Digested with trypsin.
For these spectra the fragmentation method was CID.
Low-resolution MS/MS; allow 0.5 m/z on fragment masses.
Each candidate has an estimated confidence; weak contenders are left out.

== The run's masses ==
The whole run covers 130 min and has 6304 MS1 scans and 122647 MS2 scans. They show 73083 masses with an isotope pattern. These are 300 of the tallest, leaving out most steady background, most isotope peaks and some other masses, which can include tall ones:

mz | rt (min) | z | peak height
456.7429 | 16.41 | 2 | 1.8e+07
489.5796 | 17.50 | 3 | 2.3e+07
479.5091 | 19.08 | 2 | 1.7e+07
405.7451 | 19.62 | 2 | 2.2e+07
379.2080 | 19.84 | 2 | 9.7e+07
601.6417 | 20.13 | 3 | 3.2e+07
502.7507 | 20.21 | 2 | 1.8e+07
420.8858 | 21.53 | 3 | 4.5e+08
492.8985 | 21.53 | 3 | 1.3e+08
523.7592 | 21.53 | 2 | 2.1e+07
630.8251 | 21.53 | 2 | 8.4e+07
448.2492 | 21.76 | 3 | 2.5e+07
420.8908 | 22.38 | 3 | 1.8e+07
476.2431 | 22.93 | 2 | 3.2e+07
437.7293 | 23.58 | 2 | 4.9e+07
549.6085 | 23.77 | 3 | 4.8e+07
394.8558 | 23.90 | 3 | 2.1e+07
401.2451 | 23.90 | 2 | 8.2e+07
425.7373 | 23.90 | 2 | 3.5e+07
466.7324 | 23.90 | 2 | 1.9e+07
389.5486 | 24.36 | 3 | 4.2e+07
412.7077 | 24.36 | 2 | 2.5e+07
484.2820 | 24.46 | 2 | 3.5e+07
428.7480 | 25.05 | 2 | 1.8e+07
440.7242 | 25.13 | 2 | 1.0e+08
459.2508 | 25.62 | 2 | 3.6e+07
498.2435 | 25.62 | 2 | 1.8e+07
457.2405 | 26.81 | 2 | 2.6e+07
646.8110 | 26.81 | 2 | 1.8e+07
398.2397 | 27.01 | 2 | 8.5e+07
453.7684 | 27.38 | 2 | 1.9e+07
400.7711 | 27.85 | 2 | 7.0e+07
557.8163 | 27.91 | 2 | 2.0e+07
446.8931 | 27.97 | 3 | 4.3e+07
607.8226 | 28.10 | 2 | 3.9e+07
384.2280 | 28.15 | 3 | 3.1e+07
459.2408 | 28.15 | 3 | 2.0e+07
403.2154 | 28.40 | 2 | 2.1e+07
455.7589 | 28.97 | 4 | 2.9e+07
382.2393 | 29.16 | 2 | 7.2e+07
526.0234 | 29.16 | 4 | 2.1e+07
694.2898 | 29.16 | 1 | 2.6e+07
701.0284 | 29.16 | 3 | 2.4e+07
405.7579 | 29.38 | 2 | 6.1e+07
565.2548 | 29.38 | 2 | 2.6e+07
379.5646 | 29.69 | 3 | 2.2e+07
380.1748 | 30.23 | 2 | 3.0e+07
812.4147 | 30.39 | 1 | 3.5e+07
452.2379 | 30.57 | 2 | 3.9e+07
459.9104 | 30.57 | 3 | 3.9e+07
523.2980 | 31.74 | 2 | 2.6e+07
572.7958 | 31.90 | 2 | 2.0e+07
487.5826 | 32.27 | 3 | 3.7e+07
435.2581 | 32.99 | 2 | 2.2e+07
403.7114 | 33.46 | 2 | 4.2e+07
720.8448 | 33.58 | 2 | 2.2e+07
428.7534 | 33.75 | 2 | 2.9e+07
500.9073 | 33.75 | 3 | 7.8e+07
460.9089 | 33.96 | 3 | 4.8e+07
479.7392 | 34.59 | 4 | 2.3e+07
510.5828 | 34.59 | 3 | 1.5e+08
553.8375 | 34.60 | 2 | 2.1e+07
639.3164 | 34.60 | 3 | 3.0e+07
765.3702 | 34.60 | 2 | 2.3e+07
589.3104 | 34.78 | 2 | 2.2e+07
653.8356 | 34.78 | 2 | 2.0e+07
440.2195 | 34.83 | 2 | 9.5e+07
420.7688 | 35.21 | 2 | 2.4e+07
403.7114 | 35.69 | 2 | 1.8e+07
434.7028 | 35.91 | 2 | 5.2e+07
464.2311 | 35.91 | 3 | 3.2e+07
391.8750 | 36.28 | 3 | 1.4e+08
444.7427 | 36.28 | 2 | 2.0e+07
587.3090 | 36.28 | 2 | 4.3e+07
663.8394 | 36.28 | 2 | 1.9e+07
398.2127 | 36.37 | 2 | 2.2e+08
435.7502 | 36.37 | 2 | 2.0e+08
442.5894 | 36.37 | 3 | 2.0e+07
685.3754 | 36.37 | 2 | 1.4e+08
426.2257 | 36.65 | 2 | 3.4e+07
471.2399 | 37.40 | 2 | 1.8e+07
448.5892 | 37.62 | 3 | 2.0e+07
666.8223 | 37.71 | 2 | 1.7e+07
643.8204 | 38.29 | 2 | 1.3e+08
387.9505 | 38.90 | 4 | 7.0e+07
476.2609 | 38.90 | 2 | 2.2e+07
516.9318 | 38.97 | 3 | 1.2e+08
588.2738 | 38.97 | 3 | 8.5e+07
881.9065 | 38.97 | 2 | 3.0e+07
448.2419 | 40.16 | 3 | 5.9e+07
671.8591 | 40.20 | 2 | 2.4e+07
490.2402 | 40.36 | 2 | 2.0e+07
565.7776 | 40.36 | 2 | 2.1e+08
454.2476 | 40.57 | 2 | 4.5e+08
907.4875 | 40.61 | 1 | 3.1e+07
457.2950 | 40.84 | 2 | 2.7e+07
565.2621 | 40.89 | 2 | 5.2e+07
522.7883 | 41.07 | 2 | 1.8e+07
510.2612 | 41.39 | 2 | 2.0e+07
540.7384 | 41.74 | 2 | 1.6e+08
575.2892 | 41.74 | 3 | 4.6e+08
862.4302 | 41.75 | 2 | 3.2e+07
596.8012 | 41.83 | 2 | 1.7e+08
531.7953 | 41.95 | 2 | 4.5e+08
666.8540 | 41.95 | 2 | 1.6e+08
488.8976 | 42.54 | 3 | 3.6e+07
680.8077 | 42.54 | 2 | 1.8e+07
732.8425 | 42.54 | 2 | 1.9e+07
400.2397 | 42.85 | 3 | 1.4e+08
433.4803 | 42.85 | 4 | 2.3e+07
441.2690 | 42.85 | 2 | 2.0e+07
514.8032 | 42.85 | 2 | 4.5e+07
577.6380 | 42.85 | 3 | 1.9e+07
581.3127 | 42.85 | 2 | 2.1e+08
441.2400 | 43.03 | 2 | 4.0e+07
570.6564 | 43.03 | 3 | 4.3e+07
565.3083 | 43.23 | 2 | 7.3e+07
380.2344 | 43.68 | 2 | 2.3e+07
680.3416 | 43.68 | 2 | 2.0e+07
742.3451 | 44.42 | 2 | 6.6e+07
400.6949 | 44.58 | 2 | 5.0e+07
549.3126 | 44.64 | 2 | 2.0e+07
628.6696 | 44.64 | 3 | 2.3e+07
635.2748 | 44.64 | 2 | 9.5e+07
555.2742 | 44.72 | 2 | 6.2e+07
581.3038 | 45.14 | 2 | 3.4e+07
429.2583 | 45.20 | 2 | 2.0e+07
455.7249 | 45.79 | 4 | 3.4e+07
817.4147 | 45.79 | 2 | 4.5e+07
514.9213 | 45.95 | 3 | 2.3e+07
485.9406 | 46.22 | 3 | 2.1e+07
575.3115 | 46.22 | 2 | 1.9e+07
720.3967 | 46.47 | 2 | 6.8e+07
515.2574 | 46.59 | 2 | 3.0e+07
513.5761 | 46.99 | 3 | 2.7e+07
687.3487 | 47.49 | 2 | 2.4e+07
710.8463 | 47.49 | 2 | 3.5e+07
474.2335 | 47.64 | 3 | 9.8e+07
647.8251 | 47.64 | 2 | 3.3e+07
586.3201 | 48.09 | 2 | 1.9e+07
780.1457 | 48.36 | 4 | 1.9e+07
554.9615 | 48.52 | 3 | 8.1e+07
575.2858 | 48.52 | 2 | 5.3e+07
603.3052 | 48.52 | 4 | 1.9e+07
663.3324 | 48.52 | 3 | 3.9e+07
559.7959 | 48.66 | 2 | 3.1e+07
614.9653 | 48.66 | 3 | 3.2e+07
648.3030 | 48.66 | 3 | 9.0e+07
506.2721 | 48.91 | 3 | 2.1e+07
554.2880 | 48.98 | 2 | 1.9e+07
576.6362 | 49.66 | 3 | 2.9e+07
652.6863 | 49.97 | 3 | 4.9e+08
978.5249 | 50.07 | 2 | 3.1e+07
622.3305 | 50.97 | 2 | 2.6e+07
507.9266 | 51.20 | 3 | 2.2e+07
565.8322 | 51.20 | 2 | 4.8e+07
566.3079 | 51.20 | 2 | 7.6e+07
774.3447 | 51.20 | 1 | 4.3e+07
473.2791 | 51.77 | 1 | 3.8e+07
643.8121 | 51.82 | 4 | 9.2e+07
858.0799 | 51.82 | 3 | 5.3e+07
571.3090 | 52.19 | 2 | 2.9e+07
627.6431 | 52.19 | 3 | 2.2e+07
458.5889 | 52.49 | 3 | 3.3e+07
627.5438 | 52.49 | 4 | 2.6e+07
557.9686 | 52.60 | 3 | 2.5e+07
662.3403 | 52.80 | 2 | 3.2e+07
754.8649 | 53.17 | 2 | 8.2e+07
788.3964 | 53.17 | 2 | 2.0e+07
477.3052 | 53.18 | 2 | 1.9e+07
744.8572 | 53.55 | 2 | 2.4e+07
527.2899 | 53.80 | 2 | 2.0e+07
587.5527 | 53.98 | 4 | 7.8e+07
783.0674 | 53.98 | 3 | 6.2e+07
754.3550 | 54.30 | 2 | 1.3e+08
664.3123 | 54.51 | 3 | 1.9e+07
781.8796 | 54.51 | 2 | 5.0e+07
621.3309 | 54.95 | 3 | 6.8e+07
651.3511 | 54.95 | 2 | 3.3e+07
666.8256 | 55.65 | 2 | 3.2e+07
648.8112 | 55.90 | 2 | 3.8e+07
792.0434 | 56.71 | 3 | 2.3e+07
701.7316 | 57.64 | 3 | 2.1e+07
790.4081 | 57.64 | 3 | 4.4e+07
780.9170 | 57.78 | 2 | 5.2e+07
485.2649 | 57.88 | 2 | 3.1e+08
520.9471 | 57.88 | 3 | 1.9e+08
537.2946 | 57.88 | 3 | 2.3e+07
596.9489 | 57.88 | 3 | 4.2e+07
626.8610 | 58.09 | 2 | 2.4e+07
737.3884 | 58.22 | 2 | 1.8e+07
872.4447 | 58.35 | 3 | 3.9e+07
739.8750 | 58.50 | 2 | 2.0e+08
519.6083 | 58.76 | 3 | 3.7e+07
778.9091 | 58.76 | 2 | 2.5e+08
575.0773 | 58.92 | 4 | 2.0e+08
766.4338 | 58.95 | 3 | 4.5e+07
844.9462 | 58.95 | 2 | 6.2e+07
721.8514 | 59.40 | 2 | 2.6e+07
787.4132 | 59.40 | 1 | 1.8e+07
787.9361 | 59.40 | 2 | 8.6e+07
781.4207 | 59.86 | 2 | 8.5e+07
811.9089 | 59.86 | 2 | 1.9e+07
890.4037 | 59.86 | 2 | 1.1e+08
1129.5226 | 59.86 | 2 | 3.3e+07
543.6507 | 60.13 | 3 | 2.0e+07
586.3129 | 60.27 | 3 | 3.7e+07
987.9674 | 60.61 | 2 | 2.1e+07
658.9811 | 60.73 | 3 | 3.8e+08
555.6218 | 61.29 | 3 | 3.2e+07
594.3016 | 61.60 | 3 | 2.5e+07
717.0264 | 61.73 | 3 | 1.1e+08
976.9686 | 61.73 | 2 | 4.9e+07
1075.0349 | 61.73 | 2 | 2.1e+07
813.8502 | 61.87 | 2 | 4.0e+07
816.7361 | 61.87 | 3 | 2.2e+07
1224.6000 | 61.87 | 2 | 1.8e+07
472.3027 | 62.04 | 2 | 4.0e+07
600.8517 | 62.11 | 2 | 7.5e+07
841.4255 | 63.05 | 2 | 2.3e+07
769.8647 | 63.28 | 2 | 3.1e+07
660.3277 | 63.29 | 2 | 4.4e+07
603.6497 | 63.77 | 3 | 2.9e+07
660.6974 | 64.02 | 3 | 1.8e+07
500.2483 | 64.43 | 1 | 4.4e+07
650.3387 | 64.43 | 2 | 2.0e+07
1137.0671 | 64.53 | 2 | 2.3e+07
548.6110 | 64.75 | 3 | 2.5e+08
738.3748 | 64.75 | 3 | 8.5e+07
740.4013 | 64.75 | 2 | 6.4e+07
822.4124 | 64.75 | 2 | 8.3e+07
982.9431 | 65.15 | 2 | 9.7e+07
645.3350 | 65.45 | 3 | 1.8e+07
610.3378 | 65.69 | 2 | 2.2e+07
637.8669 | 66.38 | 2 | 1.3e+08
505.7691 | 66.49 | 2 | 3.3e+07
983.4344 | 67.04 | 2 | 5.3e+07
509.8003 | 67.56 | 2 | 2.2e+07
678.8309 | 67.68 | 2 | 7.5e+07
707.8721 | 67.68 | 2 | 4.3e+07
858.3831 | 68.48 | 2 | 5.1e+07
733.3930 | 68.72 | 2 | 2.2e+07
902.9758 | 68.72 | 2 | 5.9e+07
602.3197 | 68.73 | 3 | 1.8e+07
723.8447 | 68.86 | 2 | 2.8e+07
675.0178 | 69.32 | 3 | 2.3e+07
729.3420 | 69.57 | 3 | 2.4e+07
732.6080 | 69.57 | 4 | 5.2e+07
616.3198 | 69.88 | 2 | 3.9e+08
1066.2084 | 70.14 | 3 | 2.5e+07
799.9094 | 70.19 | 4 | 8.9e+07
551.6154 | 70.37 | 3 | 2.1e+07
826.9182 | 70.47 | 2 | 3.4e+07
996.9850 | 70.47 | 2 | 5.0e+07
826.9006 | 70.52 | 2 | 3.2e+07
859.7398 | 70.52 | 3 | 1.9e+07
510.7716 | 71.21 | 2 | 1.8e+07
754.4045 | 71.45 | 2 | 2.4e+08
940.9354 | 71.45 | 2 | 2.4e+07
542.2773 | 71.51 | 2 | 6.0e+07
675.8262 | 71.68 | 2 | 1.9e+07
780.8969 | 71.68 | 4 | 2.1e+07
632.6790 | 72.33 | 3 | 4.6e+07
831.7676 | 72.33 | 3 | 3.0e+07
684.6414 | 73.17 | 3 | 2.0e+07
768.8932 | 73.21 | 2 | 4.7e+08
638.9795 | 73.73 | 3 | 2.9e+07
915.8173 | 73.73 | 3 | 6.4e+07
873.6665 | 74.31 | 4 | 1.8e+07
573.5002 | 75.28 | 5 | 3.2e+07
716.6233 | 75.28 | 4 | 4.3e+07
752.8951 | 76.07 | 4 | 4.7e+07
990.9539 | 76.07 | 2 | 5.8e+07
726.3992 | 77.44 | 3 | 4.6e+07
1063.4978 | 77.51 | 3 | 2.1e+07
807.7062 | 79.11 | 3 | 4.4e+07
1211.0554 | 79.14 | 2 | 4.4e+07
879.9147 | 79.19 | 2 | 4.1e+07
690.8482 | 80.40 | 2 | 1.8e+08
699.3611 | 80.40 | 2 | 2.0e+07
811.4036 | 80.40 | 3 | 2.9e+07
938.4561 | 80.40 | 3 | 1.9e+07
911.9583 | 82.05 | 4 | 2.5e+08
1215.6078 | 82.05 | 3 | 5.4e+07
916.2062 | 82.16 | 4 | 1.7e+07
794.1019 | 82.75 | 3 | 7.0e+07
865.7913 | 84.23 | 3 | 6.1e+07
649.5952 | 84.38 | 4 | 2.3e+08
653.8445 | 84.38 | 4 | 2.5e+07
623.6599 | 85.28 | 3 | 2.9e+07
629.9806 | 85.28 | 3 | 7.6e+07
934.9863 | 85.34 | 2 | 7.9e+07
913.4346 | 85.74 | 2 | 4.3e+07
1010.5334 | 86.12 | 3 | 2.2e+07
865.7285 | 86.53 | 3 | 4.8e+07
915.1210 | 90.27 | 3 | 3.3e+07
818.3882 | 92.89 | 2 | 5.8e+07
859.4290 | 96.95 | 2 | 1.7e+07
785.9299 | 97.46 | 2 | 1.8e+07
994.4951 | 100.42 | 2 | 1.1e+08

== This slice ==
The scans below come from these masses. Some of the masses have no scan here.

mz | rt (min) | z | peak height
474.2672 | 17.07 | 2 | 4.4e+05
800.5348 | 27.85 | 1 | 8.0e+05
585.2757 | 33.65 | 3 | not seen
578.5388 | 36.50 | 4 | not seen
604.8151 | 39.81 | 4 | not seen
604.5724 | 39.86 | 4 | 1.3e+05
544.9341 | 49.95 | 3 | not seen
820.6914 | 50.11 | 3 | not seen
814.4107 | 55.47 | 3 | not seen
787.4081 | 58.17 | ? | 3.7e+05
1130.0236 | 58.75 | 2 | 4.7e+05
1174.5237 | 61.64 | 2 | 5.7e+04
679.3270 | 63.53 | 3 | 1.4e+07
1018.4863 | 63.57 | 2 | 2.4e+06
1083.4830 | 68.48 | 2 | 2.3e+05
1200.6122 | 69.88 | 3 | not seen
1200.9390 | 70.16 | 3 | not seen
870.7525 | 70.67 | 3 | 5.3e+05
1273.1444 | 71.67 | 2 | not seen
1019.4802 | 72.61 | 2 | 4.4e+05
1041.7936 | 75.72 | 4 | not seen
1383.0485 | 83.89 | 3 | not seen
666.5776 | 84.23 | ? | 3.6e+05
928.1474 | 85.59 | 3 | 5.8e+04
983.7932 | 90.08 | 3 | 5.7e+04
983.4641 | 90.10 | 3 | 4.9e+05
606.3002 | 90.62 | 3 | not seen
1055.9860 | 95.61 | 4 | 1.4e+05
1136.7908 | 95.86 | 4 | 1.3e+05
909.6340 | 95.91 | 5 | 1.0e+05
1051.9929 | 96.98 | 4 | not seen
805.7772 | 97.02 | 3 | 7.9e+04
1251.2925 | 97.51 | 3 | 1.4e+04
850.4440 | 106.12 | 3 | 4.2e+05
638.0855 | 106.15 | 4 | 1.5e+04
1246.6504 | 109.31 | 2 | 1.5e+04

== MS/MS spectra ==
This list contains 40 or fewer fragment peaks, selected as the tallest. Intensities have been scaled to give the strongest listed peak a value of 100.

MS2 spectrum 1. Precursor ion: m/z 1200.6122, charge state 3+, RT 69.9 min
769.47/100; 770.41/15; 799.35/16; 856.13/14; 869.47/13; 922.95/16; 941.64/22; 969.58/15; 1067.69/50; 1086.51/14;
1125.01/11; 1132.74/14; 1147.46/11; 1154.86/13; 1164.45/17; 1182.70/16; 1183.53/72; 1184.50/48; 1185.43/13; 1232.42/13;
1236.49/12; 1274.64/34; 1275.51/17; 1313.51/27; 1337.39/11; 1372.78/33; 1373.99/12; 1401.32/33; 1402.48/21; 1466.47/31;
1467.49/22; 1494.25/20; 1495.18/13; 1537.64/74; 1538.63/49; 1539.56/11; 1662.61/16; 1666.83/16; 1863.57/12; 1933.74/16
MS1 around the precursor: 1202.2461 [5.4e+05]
Shortlist:
* VSAVNAAGEGPPGETEPVTVAEPQEPPTVELDVSVK | probable, 90%
Assigned peaks:
1086.51  y10
1183.53  y11
1537.64  y14
769.47  y14²⁺
1666.83  y15
869.47  y16²⁺
969.58  y18²⁺
1067.69  y20²⁺
1182.70  y22²⁺
1372.78  y26²⁺
1401.32  y27²⁺
1494.25  y29²⁺
799.35  b9
856.13  b10
1236.49  b14
1337.39  b15
1466.47  b16
1662.61  b18
1933.74  b21
922.95  b20-H2O²⁺
1184.50  y11+i
1467.49  b16+i
1538.63  y14+i

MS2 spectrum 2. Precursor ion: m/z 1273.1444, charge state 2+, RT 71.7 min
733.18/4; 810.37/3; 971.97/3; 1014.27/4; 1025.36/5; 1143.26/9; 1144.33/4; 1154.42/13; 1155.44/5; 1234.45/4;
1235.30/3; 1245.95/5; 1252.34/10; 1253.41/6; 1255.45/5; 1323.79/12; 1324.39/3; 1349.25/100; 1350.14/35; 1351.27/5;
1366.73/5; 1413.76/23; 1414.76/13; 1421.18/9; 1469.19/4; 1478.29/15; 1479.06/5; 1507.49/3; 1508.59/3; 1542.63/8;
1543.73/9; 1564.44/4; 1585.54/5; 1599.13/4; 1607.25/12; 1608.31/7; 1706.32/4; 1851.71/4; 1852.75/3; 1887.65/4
Shortlist:
* IFVAAGVTDTGLTSSSEVYSIADNK | uncertain, 60%
Assigned peaks:
810.37  y7
1143.26  y23²⁺

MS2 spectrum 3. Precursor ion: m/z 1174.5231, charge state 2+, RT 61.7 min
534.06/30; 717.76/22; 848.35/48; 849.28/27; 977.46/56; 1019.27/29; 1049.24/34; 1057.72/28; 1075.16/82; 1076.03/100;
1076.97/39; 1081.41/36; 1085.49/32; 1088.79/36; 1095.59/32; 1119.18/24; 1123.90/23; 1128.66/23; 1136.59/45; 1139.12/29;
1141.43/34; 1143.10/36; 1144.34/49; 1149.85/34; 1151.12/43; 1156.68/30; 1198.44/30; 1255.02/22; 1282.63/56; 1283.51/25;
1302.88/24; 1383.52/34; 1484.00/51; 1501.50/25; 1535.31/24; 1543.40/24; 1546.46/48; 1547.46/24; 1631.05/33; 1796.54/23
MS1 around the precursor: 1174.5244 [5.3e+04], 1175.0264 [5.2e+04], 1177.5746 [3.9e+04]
Shortlist:
* VSINDSGEYTCMAENSIGTAASK | probable, 90%
Assigned peaks:
534.06  y6
848.35  y9
977.46  y10
1282.63  y13
1383.52  y14
1546.46  y15
1081.41  y21²⁺
1796.54  b17-H2O
849.28  y9+i
1283.51  y13+i
1547.46  y15+i

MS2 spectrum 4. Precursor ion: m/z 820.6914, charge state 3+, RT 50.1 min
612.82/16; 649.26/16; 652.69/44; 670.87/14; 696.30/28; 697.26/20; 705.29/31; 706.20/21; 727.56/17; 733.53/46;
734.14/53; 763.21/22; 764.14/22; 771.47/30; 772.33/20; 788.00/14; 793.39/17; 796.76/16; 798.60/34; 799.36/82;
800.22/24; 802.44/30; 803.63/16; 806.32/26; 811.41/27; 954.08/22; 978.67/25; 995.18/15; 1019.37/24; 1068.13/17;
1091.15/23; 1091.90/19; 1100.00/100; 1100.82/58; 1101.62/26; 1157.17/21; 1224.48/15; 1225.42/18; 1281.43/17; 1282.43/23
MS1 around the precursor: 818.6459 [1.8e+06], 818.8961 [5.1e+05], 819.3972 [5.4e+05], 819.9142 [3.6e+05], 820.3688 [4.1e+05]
Shortlist: unidentified

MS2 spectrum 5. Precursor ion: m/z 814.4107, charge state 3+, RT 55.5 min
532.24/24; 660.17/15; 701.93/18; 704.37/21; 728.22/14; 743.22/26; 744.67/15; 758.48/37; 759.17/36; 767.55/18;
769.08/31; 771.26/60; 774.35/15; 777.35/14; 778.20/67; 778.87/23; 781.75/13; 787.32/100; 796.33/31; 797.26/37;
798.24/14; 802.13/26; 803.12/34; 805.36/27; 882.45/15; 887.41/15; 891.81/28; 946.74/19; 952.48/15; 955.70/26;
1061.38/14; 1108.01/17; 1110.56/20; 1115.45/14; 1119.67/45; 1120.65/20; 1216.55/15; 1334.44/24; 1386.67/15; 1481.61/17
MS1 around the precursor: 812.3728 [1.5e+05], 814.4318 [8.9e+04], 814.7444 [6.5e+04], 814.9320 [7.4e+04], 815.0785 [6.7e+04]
Shortlist:
* ILSVEKEDAGTYTFQVQN[Deamidated]NVGK | uncertain, 45%
* ILSVEKEDAGTYTFQVQNN[Deamidated]VGK | outside chance, 35%
Too few site-determining ions to place the modification firmly.
Assigned peaks (first sequence):
532.24  y5
660.17  y6
759.17  y7
887.41  y8
1108.01  y20²⁺
704.37  b13²⁺
778.20  b14²⁺
891.81  b16²⁺
955.70  b17²⁺
1119.67  b20²⁺
769.08  b14-H2O²⁺
882.45  b16-H2O²⁺
946.74  b17-H2O²⁺
1110.56  b20-H2O²⁺

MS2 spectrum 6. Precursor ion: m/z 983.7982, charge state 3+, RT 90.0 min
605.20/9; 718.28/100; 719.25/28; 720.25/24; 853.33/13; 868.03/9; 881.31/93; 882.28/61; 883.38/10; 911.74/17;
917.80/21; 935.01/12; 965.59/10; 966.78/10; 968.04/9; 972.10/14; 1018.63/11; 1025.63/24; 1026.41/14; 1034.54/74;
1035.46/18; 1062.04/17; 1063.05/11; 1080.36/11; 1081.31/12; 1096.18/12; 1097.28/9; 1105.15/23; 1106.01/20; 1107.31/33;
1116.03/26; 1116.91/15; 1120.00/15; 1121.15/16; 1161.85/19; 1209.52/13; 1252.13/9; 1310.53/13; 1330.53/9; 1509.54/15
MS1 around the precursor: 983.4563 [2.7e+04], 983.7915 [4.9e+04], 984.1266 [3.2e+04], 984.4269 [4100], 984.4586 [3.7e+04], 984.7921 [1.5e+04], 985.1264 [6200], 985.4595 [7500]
Shortlist:
* SAILEILSSTVEDSGQYNC[Carbamidomethyl]YIENASGK selected as M+1 | favoured, 70%
* SAILEILSSTVEDSGQYNC[Carbamidomethyl]YIEN[Deamidated]ASGK | outside chance, 10%
Assigned peaks (first sequence):
605.20  y6
718.28  y7
881.31  y8
853.33  y15²⁺
917.80  y16²⁺
1105.15  y20²⁺
1161.85  y21²⁺
1034.54  b19²⁺
1116.03  b20²⁺
1096.18  y20-H2O²⁺
1025.63  b19-H2O²⁺
1107.31  b20-H2O²⁺
719.25  y7+i
882.28  y8+i

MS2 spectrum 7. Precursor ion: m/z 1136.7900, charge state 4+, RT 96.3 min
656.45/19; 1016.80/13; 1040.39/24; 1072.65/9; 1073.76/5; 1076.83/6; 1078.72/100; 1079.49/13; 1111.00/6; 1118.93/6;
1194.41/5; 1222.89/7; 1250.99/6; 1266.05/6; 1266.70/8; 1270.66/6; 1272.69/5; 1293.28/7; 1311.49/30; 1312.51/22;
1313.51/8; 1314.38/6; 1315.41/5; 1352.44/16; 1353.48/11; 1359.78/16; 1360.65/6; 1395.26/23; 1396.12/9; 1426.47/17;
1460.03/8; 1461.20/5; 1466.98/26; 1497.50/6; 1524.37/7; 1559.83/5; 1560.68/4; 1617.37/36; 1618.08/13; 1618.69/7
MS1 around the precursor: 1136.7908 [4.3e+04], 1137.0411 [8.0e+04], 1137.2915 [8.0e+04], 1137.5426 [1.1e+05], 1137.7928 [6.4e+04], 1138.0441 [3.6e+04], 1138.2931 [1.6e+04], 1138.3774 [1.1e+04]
Shortlist:
* KLKPESMYETWEDDLDGIHIVAFAEEADPDGYEFLETLK | probable, 90%
Assigned peaks:
1311.49  y11
656.45  y11²⁺
1426.47  y12
1072.65  y19²⁺
1250.99  b21²⁺
1359.78  b23²⁺
1395.26  b24²⁺
1460.03  b25²⁺
1524.37  b26²⁺
1016.80  b26³⁺
1559.83  b27²⁺
1040.39  b27³⁺
1617.37  b28²⁺
1078.72  b28³⁺
1352.44  b35³⁺
1466.98  b38³⁺ or y38-H2O³⁺
1312.51  y11+i

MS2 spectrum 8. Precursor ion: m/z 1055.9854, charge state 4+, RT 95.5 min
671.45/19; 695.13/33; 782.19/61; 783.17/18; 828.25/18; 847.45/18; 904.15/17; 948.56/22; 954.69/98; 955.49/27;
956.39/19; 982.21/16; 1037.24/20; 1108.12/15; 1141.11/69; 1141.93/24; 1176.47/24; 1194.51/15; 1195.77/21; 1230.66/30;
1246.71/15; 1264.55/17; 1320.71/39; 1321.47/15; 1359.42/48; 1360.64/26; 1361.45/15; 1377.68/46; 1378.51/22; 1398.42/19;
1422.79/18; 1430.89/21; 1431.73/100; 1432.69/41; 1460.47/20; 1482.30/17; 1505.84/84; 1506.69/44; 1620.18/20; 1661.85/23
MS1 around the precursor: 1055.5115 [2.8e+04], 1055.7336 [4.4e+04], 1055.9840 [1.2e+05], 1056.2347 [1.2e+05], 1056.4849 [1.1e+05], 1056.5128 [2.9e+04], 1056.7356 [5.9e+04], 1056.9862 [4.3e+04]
Shortlist:
* YWTYHGSFTTPPC[Carbamidomethyl]EEC[Carbamidomethyl]IVWLLLKEPMTVSSDQM[Oxidation]AK | probable, 85%
Assigned peaks:
695.13  y6
782.19  y7
982.21  y9
847.45  y15²⁺
904.15  y16²⁺
671.45  b11²⁺
1264.55  b20²⁺
1377.68  b22²⁺
1620.18  b26²⁺
1176.47  b29³⁺
1359.42  b34³⁺
1661.85  b27-H2O²⁺
783.17  y7+i

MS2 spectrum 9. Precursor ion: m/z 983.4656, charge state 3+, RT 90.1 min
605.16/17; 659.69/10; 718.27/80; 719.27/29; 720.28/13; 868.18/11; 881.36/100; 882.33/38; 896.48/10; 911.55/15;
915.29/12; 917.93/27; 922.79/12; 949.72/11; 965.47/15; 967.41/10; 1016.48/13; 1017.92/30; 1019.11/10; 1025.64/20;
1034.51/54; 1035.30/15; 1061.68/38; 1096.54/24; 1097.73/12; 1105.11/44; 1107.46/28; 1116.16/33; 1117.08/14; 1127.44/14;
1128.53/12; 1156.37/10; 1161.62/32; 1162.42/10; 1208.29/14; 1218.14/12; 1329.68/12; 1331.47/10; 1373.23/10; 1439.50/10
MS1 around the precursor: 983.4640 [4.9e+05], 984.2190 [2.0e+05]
Shortlist:
* SAILEILSSTVEDSGQYNC[Carbamidomethyl]YIENASGK | probable, 90%
Assigned peaks:
605.16  y6
718.27  y7
881.36  y8
659.69  y11²⁺
917.93  y16²⁺
967.41  y17²⁺
1017.92  y18²⁺
1061.68  y19²⁺
1105.11  y20²⁺
1161.62  y21²⁺
1218.14  y22²⁺
1034.51  b19²⁺
1116.16  b20²⁺
1329.68  b24²⁺
1373.23  b25²⁺
896.48  b9-H2O
1025.64  b19-H2O²⁺
1096.54  b11-H2O or y20-NH3²⁺
719.27  y7+i
882.33  y8+i

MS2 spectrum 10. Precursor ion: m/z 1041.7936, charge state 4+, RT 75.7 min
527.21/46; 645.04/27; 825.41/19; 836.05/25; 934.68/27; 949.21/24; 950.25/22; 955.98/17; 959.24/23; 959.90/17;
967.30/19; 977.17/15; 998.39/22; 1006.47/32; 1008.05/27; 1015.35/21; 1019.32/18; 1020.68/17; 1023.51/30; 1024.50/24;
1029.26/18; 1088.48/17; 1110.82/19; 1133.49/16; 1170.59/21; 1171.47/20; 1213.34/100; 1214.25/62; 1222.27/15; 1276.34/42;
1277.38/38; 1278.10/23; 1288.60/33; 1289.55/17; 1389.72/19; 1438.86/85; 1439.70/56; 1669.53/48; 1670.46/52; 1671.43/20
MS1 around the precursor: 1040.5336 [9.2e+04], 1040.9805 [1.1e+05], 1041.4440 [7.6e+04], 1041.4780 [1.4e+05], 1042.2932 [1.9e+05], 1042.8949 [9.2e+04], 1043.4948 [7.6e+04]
Shortlist:
* QLMEEAKEPAFPELKPNLEPMQPEVPAPVVGLQPPASR | probable, 90%
Assigned peaks:
527.21  y5
825.41  y8
1023.51  y10
1288.60  y13
645.04  y13²⁺
959.24  b8
1438.86  b25²⁺
1170.59  b32³⁺
1213.34  b33³⁺
1278.10  b35³⁺
1006.47  y10-NH3
977.17  b17²⁺ or y19-NH3²⁺
1276.34  y24²⁺ or b22²⁺
1024.50  y10+i
1289.55  y13+i

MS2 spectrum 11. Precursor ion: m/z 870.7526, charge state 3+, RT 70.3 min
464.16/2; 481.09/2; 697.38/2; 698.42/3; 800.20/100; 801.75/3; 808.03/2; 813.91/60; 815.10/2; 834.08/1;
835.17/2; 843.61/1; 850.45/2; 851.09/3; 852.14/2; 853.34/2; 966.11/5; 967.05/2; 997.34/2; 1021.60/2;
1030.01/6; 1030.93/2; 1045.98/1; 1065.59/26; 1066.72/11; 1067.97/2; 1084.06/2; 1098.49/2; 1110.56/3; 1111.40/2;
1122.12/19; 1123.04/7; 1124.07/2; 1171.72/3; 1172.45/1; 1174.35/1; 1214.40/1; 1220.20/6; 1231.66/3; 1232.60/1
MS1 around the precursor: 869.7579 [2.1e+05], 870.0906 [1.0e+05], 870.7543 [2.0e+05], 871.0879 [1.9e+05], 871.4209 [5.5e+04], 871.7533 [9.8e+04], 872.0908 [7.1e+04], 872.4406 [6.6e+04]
Shortlist:
* GNPVIAQWEEVEDASEEAPLRDR | probable, 90%
Assigned peaks:
966.11  y16²⁺
1030.01  y17²⁺
1065.59  y18²⁺
1122.12  y19²⁺
1171.72  y20²⁺
1220.20  y21²⁺
800.20  y14-NH3²⁺

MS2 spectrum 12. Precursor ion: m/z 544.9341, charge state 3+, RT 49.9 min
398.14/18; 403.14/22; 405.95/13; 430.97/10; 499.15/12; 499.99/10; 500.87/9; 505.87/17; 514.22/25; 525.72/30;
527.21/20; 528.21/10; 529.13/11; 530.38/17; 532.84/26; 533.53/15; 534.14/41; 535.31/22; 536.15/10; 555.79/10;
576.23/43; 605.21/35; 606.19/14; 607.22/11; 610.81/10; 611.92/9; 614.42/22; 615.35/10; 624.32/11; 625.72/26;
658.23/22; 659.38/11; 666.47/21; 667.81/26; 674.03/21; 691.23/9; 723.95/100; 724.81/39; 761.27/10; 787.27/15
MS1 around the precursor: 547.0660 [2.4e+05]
Shortlist:
* GQ[Deamidated]DDLKEQLAMVER | favoured, 75%
* GQDDLKEQLAMVER selected as M+1 | outside chance, 15%
* GQDDLKEQ[Deamidated]LAMVER | outside chance, 5%
Assigned peaks (first sequence):
403.14  y3
534.14  y4
605.21  y5
666.47  y11²⁺
723.95  y12²⁺
658.23  b6
787.27  b7
606.19  y5+i
659.38  b6+i

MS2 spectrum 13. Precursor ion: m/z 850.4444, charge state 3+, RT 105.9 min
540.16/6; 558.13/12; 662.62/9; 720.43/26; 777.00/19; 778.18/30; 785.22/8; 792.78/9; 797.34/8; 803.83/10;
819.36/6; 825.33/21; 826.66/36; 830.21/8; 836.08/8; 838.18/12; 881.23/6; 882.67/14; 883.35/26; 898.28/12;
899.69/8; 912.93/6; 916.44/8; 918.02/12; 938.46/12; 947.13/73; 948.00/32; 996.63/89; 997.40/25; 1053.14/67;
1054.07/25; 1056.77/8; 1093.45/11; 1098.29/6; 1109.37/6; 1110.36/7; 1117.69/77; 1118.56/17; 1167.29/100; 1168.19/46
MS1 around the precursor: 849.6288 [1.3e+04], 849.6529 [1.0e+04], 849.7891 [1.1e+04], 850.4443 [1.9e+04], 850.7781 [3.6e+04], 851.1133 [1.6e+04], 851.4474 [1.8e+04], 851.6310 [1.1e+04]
Shortlist:
* SEVELVQIVIDGVNYLVDC[Carbamidomethyl]EKK | secure, 99%
Assigned peaks:
778.18  y6
662.62  y11²⁺
720.43  y12²⁺
777.00  y13²⁺
826.66  y14²⁺
883.35  y15²⁺
947.13  y16²⁺
996.63  y17²⁺
1053.14  y18²⁺
1117.69  y19²⁺
1167.29  y20²⁺
558.13  b5
785.22  b7
898.28  b8
1110.36  b10
830.21  b15²⁺
540.16  b5-H2O
881.23  b8-NH3
1093.45  b10-NH3

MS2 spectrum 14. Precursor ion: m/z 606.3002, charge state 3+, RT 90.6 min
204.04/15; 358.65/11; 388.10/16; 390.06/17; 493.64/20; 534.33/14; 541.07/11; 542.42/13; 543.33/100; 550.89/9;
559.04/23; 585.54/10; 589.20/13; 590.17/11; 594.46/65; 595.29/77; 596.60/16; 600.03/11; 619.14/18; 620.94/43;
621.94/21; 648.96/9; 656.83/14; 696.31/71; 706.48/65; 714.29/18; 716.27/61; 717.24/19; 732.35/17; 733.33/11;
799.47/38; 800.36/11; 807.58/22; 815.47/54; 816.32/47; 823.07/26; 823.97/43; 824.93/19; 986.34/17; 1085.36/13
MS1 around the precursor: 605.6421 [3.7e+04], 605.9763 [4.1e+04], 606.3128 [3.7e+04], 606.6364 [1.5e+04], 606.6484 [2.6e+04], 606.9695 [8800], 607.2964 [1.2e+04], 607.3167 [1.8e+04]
Shortlist:
* GLSDGEWQ[Deamidated]QVLNVWGK | uncertain, 40%
* GLSDGEWQQ[Deamidated]VLNVWGK | outside chance, 30%
* GLSDGEWQQVLN[Deamidated]VWGK | outside chance, 15%
Too few site-determining ions to place the modification firmly.
Assigned peaks (first sequence):
204.04  y2
390.06  y3
716.27  y6
358.65  y6²⁺
815.47  y7
823.97  y14²⁺
559.04  b6
807.58  b14²⁺
541.07  b6-H2O
542.42  b10-H2O²⁺
717.24  y6+i

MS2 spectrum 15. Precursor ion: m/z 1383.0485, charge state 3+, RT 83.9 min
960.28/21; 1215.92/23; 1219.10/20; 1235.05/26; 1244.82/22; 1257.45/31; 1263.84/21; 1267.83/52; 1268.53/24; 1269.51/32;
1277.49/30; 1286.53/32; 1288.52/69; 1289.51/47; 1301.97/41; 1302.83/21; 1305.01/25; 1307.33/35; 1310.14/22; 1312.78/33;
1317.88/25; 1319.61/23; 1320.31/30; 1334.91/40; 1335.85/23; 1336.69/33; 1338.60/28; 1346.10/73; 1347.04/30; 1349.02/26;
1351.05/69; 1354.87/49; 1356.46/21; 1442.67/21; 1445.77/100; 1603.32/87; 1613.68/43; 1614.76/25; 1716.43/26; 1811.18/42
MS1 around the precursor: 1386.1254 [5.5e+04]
Shortlist:
* [Gln->pyro-Glu]-QLMEEAKEPAFPELKPNLEPMQPEVPAPVVGLQPPASR | uncertain, 60%
Assigned peaks:
1288.52  y13
1613.68  y16
1445.77  y27²⁺
1603.32  y30²⁺
1346.10  y37³⁺
1257.45  b11
1267.83  b22²⁺
1811.18  b33²⁺
1289.51  y13+i
1614.76  y16+i

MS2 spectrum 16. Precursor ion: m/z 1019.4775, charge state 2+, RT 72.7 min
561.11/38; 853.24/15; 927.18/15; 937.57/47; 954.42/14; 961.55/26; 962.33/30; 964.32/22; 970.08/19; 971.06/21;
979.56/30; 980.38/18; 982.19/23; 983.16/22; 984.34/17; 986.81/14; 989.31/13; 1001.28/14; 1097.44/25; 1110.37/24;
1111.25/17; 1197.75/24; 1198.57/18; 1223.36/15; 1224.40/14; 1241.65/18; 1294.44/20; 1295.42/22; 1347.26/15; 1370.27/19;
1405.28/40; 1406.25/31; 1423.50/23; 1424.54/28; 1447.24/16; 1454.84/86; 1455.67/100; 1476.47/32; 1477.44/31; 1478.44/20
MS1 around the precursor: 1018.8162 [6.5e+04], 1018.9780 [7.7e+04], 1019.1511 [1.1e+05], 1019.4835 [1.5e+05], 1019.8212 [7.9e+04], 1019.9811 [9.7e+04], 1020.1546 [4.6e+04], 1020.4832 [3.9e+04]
Shortlist:
* N[Deamidated]AENAIEALKEYEPEMGK selected as M+1 | uncertain, 45%
* NAEN[Deamidated]AIEALKEYEPEMGK selected as M+1 | outside chance, 15%
Assigned peaks (first sequence):
561.11  y5
853.24  y7
982.19  y8
1110.37  y9
1223.36  y10
1294.44  y11
1423.50  y12
961.55  y17²⁺
927.18  b9
1476.47  b13
964.32  y8-H2O
1111.25  y9+i
1224.40  y10+i
1477.44  b13+i

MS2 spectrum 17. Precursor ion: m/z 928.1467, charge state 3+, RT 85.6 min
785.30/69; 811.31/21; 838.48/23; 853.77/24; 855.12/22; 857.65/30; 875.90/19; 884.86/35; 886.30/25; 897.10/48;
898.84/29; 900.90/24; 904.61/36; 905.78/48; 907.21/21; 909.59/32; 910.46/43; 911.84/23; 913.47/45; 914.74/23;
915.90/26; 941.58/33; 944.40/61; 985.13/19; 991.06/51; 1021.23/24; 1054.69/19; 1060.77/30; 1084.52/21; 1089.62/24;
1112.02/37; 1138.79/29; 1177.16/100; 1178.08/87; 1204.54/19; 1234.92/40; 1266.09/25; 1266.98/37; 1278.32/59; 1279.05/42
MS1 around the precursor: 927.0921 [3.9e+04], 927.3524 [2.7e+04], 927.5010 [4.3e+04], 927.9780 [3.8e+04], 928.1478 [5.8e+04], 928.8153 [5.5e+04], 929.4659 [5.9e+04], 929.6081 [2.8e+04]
Shortlist:
* LNSDPQFVLAQNVGTTHDLLDICLR | probable, 85%
Assigned peaks:
884.86  y16²⁺
941.58  y17²⁺
991.06  y18²⁺
1177.16  y21²⁺
1234.92  y22²⁺
1278.32  y23²⁺
911.84  b17²⁺

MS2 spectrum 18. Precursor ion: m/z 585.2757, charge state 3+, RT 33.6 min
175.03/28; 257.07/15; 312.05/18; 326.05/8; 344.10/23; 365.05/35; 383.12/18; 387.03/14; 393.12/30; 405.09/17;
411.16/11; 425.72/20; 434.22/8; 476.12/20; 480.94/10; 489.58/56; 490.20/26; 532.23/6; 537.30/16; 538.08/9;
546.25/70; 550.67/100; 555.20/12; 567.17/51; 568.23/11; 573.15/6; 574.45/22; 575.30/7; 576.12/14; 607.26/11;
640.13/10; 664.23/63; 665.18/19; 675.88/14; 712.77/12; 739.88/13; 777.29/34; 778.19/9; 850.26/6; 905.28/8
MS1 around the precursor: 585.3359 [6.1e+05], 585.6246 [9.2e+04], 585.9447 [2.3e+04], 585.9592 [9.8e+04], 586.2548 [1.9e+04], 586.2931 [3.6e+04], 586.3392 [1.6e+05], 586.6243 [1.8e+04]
Shortlist:
* AM[Oxidation]EARAMEARAM[Oxidation]EVR | uncertain, 55%
* AMEARAM[Oxidation]EARAM[Oxidation]EVR | outside chance, 5%
Too few site-determining ions to place the modification firmly.
Assigned peaks (first sequence):
175.03  y1
555.20  y9²⁺
567.17  b10²⁺
257.07  y2-NH3
532.23  y4-H2O
489.58  y8²⁺ or b9²⁺
777.29  y6 or b7

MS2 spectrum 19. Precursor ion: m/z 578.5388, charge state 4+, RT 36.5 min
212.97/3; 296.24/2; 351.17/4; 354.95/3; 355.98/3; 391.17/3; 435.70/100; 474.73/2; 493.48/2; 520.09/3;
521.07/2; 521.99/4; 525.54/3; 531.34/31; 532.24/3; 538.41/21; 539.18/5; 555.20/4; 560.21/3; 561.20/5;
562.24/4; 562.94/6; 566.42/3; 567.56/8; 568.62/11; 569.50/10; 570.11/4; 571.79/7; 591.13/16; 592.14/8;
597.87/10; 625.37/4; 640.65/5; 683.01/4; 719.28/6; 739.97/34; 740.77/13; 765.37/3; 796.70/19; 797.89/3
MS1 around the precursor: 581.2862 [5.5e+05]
Shortlist:
* KALQEAHQQTLDDLQAEEDK selected as M+1 | favoured, 80%
Assigned peaks:
391.17  y3
520.09  y4
591.13  y5
719.28  y6
570.11  b5
568.62  b10²⁺
739.97  b13²⁺
796.70  b14²⁺
531.34  b14³⁺
597.87  b16³⁺
592.14  y5+i

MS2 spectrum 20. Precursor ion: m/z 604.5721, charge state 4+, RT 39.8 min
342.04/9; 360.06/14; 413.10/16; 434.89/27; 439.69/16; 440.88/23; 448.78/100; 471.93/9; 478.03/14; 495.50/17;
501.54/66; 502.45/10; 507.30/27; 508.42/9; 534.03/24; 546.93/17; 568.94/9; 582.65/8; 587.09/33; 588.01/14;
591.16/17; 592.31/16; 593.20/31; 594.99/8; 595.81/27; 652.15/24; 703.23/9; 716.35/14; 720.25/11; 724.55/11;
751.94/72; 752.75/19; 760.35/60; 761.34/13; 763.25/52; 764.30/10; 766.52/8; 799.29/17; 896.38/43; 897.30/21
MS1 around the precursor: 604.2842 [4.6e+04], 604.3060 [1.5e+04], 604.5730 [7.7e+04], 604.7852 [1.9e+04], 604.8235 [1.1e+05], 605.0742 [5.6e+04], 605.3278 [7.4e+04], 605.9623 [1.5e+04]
Shortlist:
* KLRPGSGGEKPPDEAPFTYQLK | probable, 90%
Assigned peaks:
652.15  y5
799.29  y6
896.38  y7
448.78  y7²⁺
703.23  y12²⁺
593.20  y16³⁺
763.25  y21³⁺
760.35  b15²⁺
897.30  y7+i

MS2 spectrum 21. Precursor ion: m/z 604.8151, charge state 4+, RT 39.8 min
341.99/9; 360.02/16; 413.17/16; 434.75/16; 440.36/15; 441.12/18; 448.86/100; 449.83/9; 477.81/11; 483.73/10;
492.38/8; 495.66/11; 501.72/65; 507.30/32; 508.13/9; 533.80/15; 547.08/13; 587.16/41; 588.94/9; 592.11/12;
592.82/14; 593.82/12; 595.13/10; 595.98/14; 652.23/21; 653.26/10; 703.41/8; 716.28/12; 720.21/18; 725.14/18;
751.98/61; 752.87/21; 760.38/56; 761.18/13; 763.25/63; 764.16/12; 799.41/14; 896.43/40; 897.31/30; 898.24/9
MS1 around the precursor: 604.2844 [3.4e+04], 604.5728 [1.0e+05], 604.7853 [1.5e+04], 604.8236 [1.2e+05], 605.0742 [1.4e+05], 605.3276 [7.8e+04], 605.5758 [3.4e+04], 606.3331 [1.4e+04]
Shortlist: not identified

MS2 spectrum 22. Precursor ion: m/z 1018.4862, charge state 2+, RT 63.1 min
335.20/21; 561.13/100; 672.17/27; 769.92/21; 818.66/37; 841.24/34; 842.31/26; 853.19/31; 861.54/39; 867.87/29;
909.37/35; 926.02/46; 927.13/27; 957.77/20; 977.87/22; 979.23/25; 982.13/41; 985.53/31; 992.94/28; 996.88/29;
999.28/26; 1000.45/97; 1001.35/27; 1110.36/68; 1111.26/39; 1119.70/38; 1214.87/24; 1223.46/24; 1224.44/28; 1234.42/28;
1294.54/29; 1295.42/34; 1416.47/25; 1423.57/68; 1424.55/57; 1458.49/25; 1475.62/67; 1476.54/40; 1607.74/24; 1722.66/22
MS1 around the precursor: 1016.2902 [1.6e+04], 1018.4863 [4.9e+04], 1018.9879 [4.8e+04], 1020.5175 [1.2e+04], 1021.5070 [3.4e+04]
Shortlist:
* NAENAIEALKEYEPEMGK | secure, 99%
Assigned peaks:
335.20  y3
561.13  y5
853.19  y7
982.13  y8
1110.36  y9
1223.46  y10
1294.54  y11
1423.57  y12
1607.74  y14
861.54  y15²⁺
926.02  y16²⁺
1475.62  b13
672.17  y6-H2O
1458.49  b13-NH3
1111.26  y9+i
1424.55  y12+i
1476.54  b13+i

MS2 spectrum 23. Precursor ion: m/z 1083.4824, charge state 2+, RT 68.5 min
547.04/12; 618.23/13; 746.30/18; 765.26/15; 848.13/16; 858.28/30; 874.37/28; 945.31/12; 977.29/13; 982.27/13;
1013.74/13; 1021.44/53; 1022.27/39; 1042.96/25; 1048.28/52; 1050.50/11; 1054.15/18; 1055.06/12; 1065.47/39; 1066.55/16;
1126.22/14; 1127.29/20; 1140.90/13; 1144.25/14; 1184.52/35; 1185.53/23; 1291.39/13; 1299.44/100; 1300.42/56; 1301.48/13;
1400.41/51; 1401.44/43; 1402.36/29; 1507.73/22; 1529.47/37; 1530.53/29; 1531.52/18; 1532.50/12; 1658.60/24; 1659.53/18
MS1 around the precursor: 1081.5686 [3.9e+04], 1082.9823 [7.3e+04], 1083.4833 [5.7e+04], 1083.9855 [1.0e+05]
Shortlist:
* YDDIEETN[Deamidated]YFQQASELAK selected as M+1 | probable, 90%
Assigned peaks:
547.04  y5
618.23  y6
746.30  y7
874.37  y8
1021.44  y9
1184.52  y10
1299.44  y11
1400.41  y12
1658.60  y14
1144.25  b9
1291.39  b10
848.13  b7-H2O
1126.22  b9-H2O
1127.29  b9-NH3
765.26  b6 or y13²⁺
1529.47  y13 or b12-H2O
1022.27  y9+i
1185.53  y10+i
1300.42  y11+i
1401.44  y12+i
1659.53  y14+i

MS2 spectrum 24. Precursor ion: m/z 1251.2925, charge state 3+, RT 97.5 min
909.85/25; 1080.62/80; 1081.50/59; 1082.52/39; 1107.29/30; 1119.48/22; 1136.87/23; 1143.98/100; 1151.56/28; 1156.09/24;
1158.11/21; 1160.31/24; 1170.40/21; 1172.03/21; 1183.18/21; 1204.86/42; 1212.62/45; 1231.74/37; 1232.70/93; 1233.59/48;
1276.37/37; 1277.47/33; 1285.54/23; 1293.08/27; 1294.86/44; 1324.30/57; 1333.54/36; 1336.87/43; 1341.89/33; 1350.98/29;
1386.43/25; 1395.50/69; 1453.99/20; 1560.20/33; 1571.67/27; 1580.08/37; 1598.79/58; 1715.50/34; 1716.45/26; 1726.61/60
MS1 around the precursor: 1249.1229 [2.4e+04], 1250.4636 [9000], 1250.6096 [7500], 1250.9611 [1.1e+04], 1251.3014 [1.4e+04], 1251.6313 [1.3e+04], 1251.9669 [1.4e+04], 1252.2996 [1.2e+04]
Shortlist:
* FC[Carbamidomethyl]SGDLGPESILPDTQLLDPMLAEAPTTPLAQAPGK selected as M+1 | uncertain, 50%
Assigned peaks:
1080.62  y11
1151.56  y12
1294.86  y25²⁺
1350.98  y26²⁺
1276.37  b12
1143.98  b21²⁺
1285.54  y25-H2O²⁺
1571.67  b15-H2O
1277.47  b12+i

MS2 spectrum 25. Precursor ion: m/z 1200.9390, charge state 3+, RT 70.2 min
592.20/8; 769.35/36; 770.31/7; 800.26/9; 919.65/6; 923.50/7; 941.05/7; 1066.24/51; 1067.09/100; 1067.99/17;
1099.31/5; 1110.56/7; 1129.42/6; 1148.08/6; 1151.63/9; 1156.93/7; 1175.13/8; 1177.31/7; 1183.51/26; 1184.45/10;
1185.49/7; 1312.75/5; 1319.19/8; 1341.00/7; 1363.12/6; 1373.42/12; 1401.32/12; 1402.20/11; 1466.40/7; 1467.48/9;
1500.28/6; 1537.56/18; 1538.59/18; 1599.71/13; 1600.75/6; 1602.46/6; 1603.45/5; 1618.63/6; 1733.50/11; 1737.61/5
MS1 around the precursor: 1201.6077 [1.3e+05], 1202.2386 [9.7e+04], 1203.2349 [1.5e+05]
Shortlist:
* VSAVNAAGEGPPGETEPVTVAEPQEPPTVELDVSVK selected as M+1 | uncertain, 60%
Assigned peaks:
1183.51  y11
592.20  y11²⁺
1312.75  y12
1537.56  y14
769.35  y14²⁺
1737.61  y16
1067.09  y20²⁺
1401.32  y27²⁺
1466.40  b16
1184.45  y11+i
1538.59  y14+i

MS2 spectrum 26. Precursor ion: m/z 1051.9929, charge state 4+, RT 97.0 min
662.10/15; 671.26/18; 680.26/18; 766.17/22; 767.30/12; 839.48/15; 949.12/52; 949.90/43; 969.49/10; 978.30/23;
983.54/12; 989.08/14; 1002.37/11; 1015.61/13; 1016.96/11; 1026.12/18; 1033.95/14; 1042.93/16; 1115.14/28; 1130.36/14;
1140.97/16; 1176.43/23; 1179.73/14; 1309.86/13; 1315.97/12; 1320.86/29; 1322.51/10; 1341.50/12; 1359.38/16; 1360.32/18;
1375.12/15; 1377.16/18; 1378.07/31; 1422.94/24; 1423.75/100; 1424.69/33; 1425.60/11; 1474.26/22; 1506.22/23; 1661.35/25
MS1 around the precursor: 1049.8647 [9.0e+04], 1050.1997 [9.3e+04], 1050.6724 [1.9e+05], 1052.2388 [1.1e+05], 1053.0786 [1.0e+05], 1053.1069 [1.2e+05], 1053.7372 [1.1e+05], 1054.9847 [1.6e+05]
Relative to scan 8, the neutral mass is about 15.97 Da lighter. The peaks in common include that scan's b11²⁺ and b22²⁺. Moved by the same mass, divided by the ion's charge: scan 8's y7 to 766.17, y15²⁺ to 839.48.
Shortlist:
* YWTYHGSFTTPPC[Carbamidomethyl]EEC[Carbamidomethyl]IVWLLLKEPMTVSSDQMAK | probable, 90%
Assigned peaks:
766.17  y7
839.48  y15²⁺
989.08  y17²⁺
1341.50  b11
671.26  b11²⁺
1115.14  b18²⁺
1378.07  b22²⁺
1506.22  b24²⁺
1423.75  y24-H2O²⁺
1176.43  b29³⁺ or y11-H2O
767.30  y7+i

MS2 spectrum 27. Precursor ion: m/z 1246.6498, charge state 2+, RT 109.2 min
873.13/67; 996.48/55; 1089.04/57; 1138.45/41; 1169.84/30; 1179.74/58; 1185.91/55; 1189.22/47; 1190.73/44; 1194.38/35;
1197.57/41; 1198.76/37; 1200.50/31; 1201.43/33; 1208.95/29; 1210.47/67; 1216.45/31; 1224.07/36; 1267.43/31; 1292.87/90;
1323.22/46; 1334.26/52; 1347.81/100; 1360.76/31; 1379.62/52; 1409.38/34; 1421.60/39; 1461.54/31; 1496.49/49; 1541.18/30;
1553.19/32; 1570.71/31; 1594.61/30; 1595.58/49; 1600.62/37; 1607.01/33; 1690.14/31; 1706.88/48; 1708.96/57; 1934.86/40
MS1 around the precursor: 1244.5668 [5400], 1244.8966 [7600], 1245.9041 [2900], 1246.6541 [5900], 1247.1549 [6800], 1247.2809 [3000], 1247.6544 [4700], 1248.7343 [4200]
Shortlist:
* SEVELVQIVIDGVNYLVDCEKK | uncertain, 55%
* SELAVEILEKGQVRFWMQAEK selected as M+1 | outside chance, 10%
More than one sequence is compatible with the scan.
Assigned peaks (first sequence):
1210.47  y10
1267.43  y11
1594.61  y14
1934.86  y17
1089.04  y19²⁺

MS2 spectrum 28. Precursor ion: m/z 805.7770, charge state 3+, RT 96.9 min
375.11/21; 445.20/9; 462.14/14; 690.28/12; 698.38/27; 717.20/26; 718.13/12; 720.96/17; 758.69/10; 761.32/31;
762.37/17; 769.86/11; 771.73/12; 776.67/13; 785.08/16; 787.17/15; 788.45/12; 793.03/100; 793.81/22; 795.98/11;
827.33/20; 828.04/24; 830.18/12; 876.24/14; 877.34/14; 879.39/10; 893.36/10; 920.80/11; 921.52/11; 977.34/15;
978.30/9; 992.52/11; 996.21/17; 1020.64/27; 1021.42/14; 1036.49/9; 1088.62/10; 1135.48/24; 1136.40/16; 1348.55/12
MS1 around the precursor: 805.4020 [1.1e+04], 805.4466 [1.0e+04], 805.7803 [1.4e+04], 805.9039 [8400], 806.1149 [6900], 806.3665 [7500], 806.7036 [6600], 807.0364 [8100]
Shortlist:
* IISLSQLLQEDSLNVADLSSLR selected as M+1 | favoured, 80%
Assigned peaks:
375.11  y3
462.14  y4
690.28  y6
761.32  y7
720.96  b13²⁺
827.33  b15²⁺
1020.64  b19²⁺
445.20  y4-NH3
762.37  y7+i

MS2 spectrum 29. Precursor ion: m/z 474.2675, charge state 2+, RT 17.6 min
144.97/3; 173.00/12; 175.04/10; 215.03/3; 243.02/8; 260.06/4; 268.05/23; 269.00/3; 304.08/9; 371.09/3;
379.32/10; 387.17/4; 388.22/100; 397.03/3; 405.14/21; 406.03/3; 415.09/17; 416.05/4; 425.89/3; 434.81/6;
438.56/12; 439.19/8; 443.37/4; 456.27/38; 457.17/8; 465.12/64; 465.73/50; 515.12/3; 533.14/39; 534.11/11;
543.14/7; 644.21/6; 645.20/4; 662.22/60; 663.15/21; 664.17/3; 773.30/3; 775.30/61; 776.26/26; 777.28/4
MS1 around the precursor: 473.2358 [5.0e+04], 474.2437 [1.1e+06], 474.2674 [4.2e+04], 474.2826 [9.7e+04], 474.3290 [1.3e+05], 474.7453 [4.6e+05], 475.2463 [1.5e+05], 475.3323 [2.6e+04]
Shortlist:
* ATLRTTER | probable, 95%
Assigned peaks:
175.04  y1
304.08  y2
405.14  y3
662.22  y5
775.30  y6
388.22  y6²⁺
438.56  y7²⁺
173.00  b2
543.14  b5
773.30  b7
379.32  y6-H2O²⁺
268.05  b3-H2O
144.97  a2
465.12  precursor-H2O²⁺
406.03  y3+i
663.15  y5+i
776.26  y6+i

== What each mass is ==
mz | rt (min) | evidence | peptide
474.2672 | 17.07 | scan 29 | ATLRTTER
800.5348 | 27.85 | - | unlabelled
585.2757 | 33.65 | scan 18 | AM[Oxidation]EARAMEARAM[Oxidation]EVR (uncertain)
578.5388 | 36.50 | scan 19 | KALQEAHQQTLDDLQAEEDK selected as M+1 (uncertain)
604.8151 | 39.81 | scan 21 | unlabelled
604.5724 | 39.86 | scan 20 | KLRPGSGGEKPPDEAPFTYQLK
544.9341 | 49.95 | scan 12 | GQ[Deamidated]DDLKEQLAMVER (modification uncertain)
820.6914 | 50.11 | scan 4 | unlabelled
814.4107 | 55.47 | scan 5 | ILSVEKEDAGTYTFQVQN[Deamidated]NVGK (only a guess)
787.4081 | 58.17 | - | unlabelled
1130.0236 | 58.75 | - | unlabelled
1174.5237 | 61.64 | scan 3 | VSINDSGEYTCMAENSIGTAASK
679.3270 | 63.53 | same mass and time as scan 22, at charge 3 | NAENAIEALKEYEPEMGK
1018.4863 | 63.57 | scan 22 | NAENAIEALKEYEPEMGK
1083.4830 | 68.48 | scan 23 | YDDIEETN[Deamidated]YFQQASELAK selected as M+1
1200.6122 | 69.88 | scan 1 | VSAVNAAGEGPPGETEPVTVAEPQEPPTVELDVSVK
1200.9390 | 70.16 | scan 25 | VSAVNAAGEGPPGETEPVTVAEPQEPPTVELDVSVK selected as M+1 (uncertain)
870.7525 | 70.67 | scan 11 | GNPVIAQWEEVEDASEEAPLRDR
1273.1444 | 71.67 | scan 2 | IFVAAGVTDTGLTSSSEVYSIADNK (uncertain)
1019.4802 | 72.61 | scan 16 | N[Deamidated]AENAIEALKEYEPEMGK selected as M+1 (only a guess)
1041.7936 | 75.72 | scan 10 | QLMEEAKEPAFPELKPNLEPMQPEVPAPVVGLQPPASR
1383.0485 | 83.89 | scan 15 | [Gln->pyro-Glu]-QLMEEAKEPAFPELKPNLEPMQPEVPAPVVGLQPPASR (uncertain)
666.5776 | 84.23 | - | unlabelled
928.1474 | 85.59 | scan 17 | LNSDPQFVLAQNVGTTHDLLDICLR
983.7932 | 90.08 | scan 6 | SAILEILSSTVEDSGQYNC[Carbamidomethyl]YIENASGK selected as M+1 (uncertain)
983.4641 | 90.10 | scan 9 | SAILEILSSTVEDSGQYNC[Carbamidomethyl]YIENASGK
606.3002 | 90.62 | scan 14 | GLSDGEWQ[Deamidated]QVLNVWGK (site uncertain)
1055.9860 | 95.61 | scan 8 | YWTYHGSFTTPPC[Carbamidomethyl]EEC[Carbamidomethyl]IVWLLLKEPMTVSSDQM[Oxidation]AK
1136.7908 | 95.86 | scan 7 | KLKPESMYETWEDDLDGIHIVAFAEEADPDGYEFLETLK
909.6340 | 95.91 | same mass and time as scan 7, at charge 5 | KLKPESMYETWEDDLDGIHIVAFAEEADPDGYEFLETLK
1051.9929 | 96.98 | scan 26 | YWTYHGSFTTPPC[Carbamidomethyl]EEC[Carbamidomethyl]IVWLLLKEPMTVSSDQMAK
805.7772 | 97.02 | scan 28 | IISLSQLLQEDSLNVADLSSLR selected as M+1 (uncertain)
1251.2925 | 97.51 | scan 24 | FC[Carbamidomethyl]SGDLGPESILPDTQLLDPMLAEAPTTPLAQAPGK selected as M+1 (uncertain)
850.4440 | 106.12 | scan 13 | SEVELVQIVIDGVNYLVDC[Carbamidomethyl]EKK
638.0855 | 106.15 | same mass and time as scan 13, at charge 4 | SEVELVQIVIDGVNYLVDC[Carbamidomethyl]EKK
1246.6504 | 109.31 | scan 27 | SEVELVQIVIDGVNYLVDCEKK (uncertain)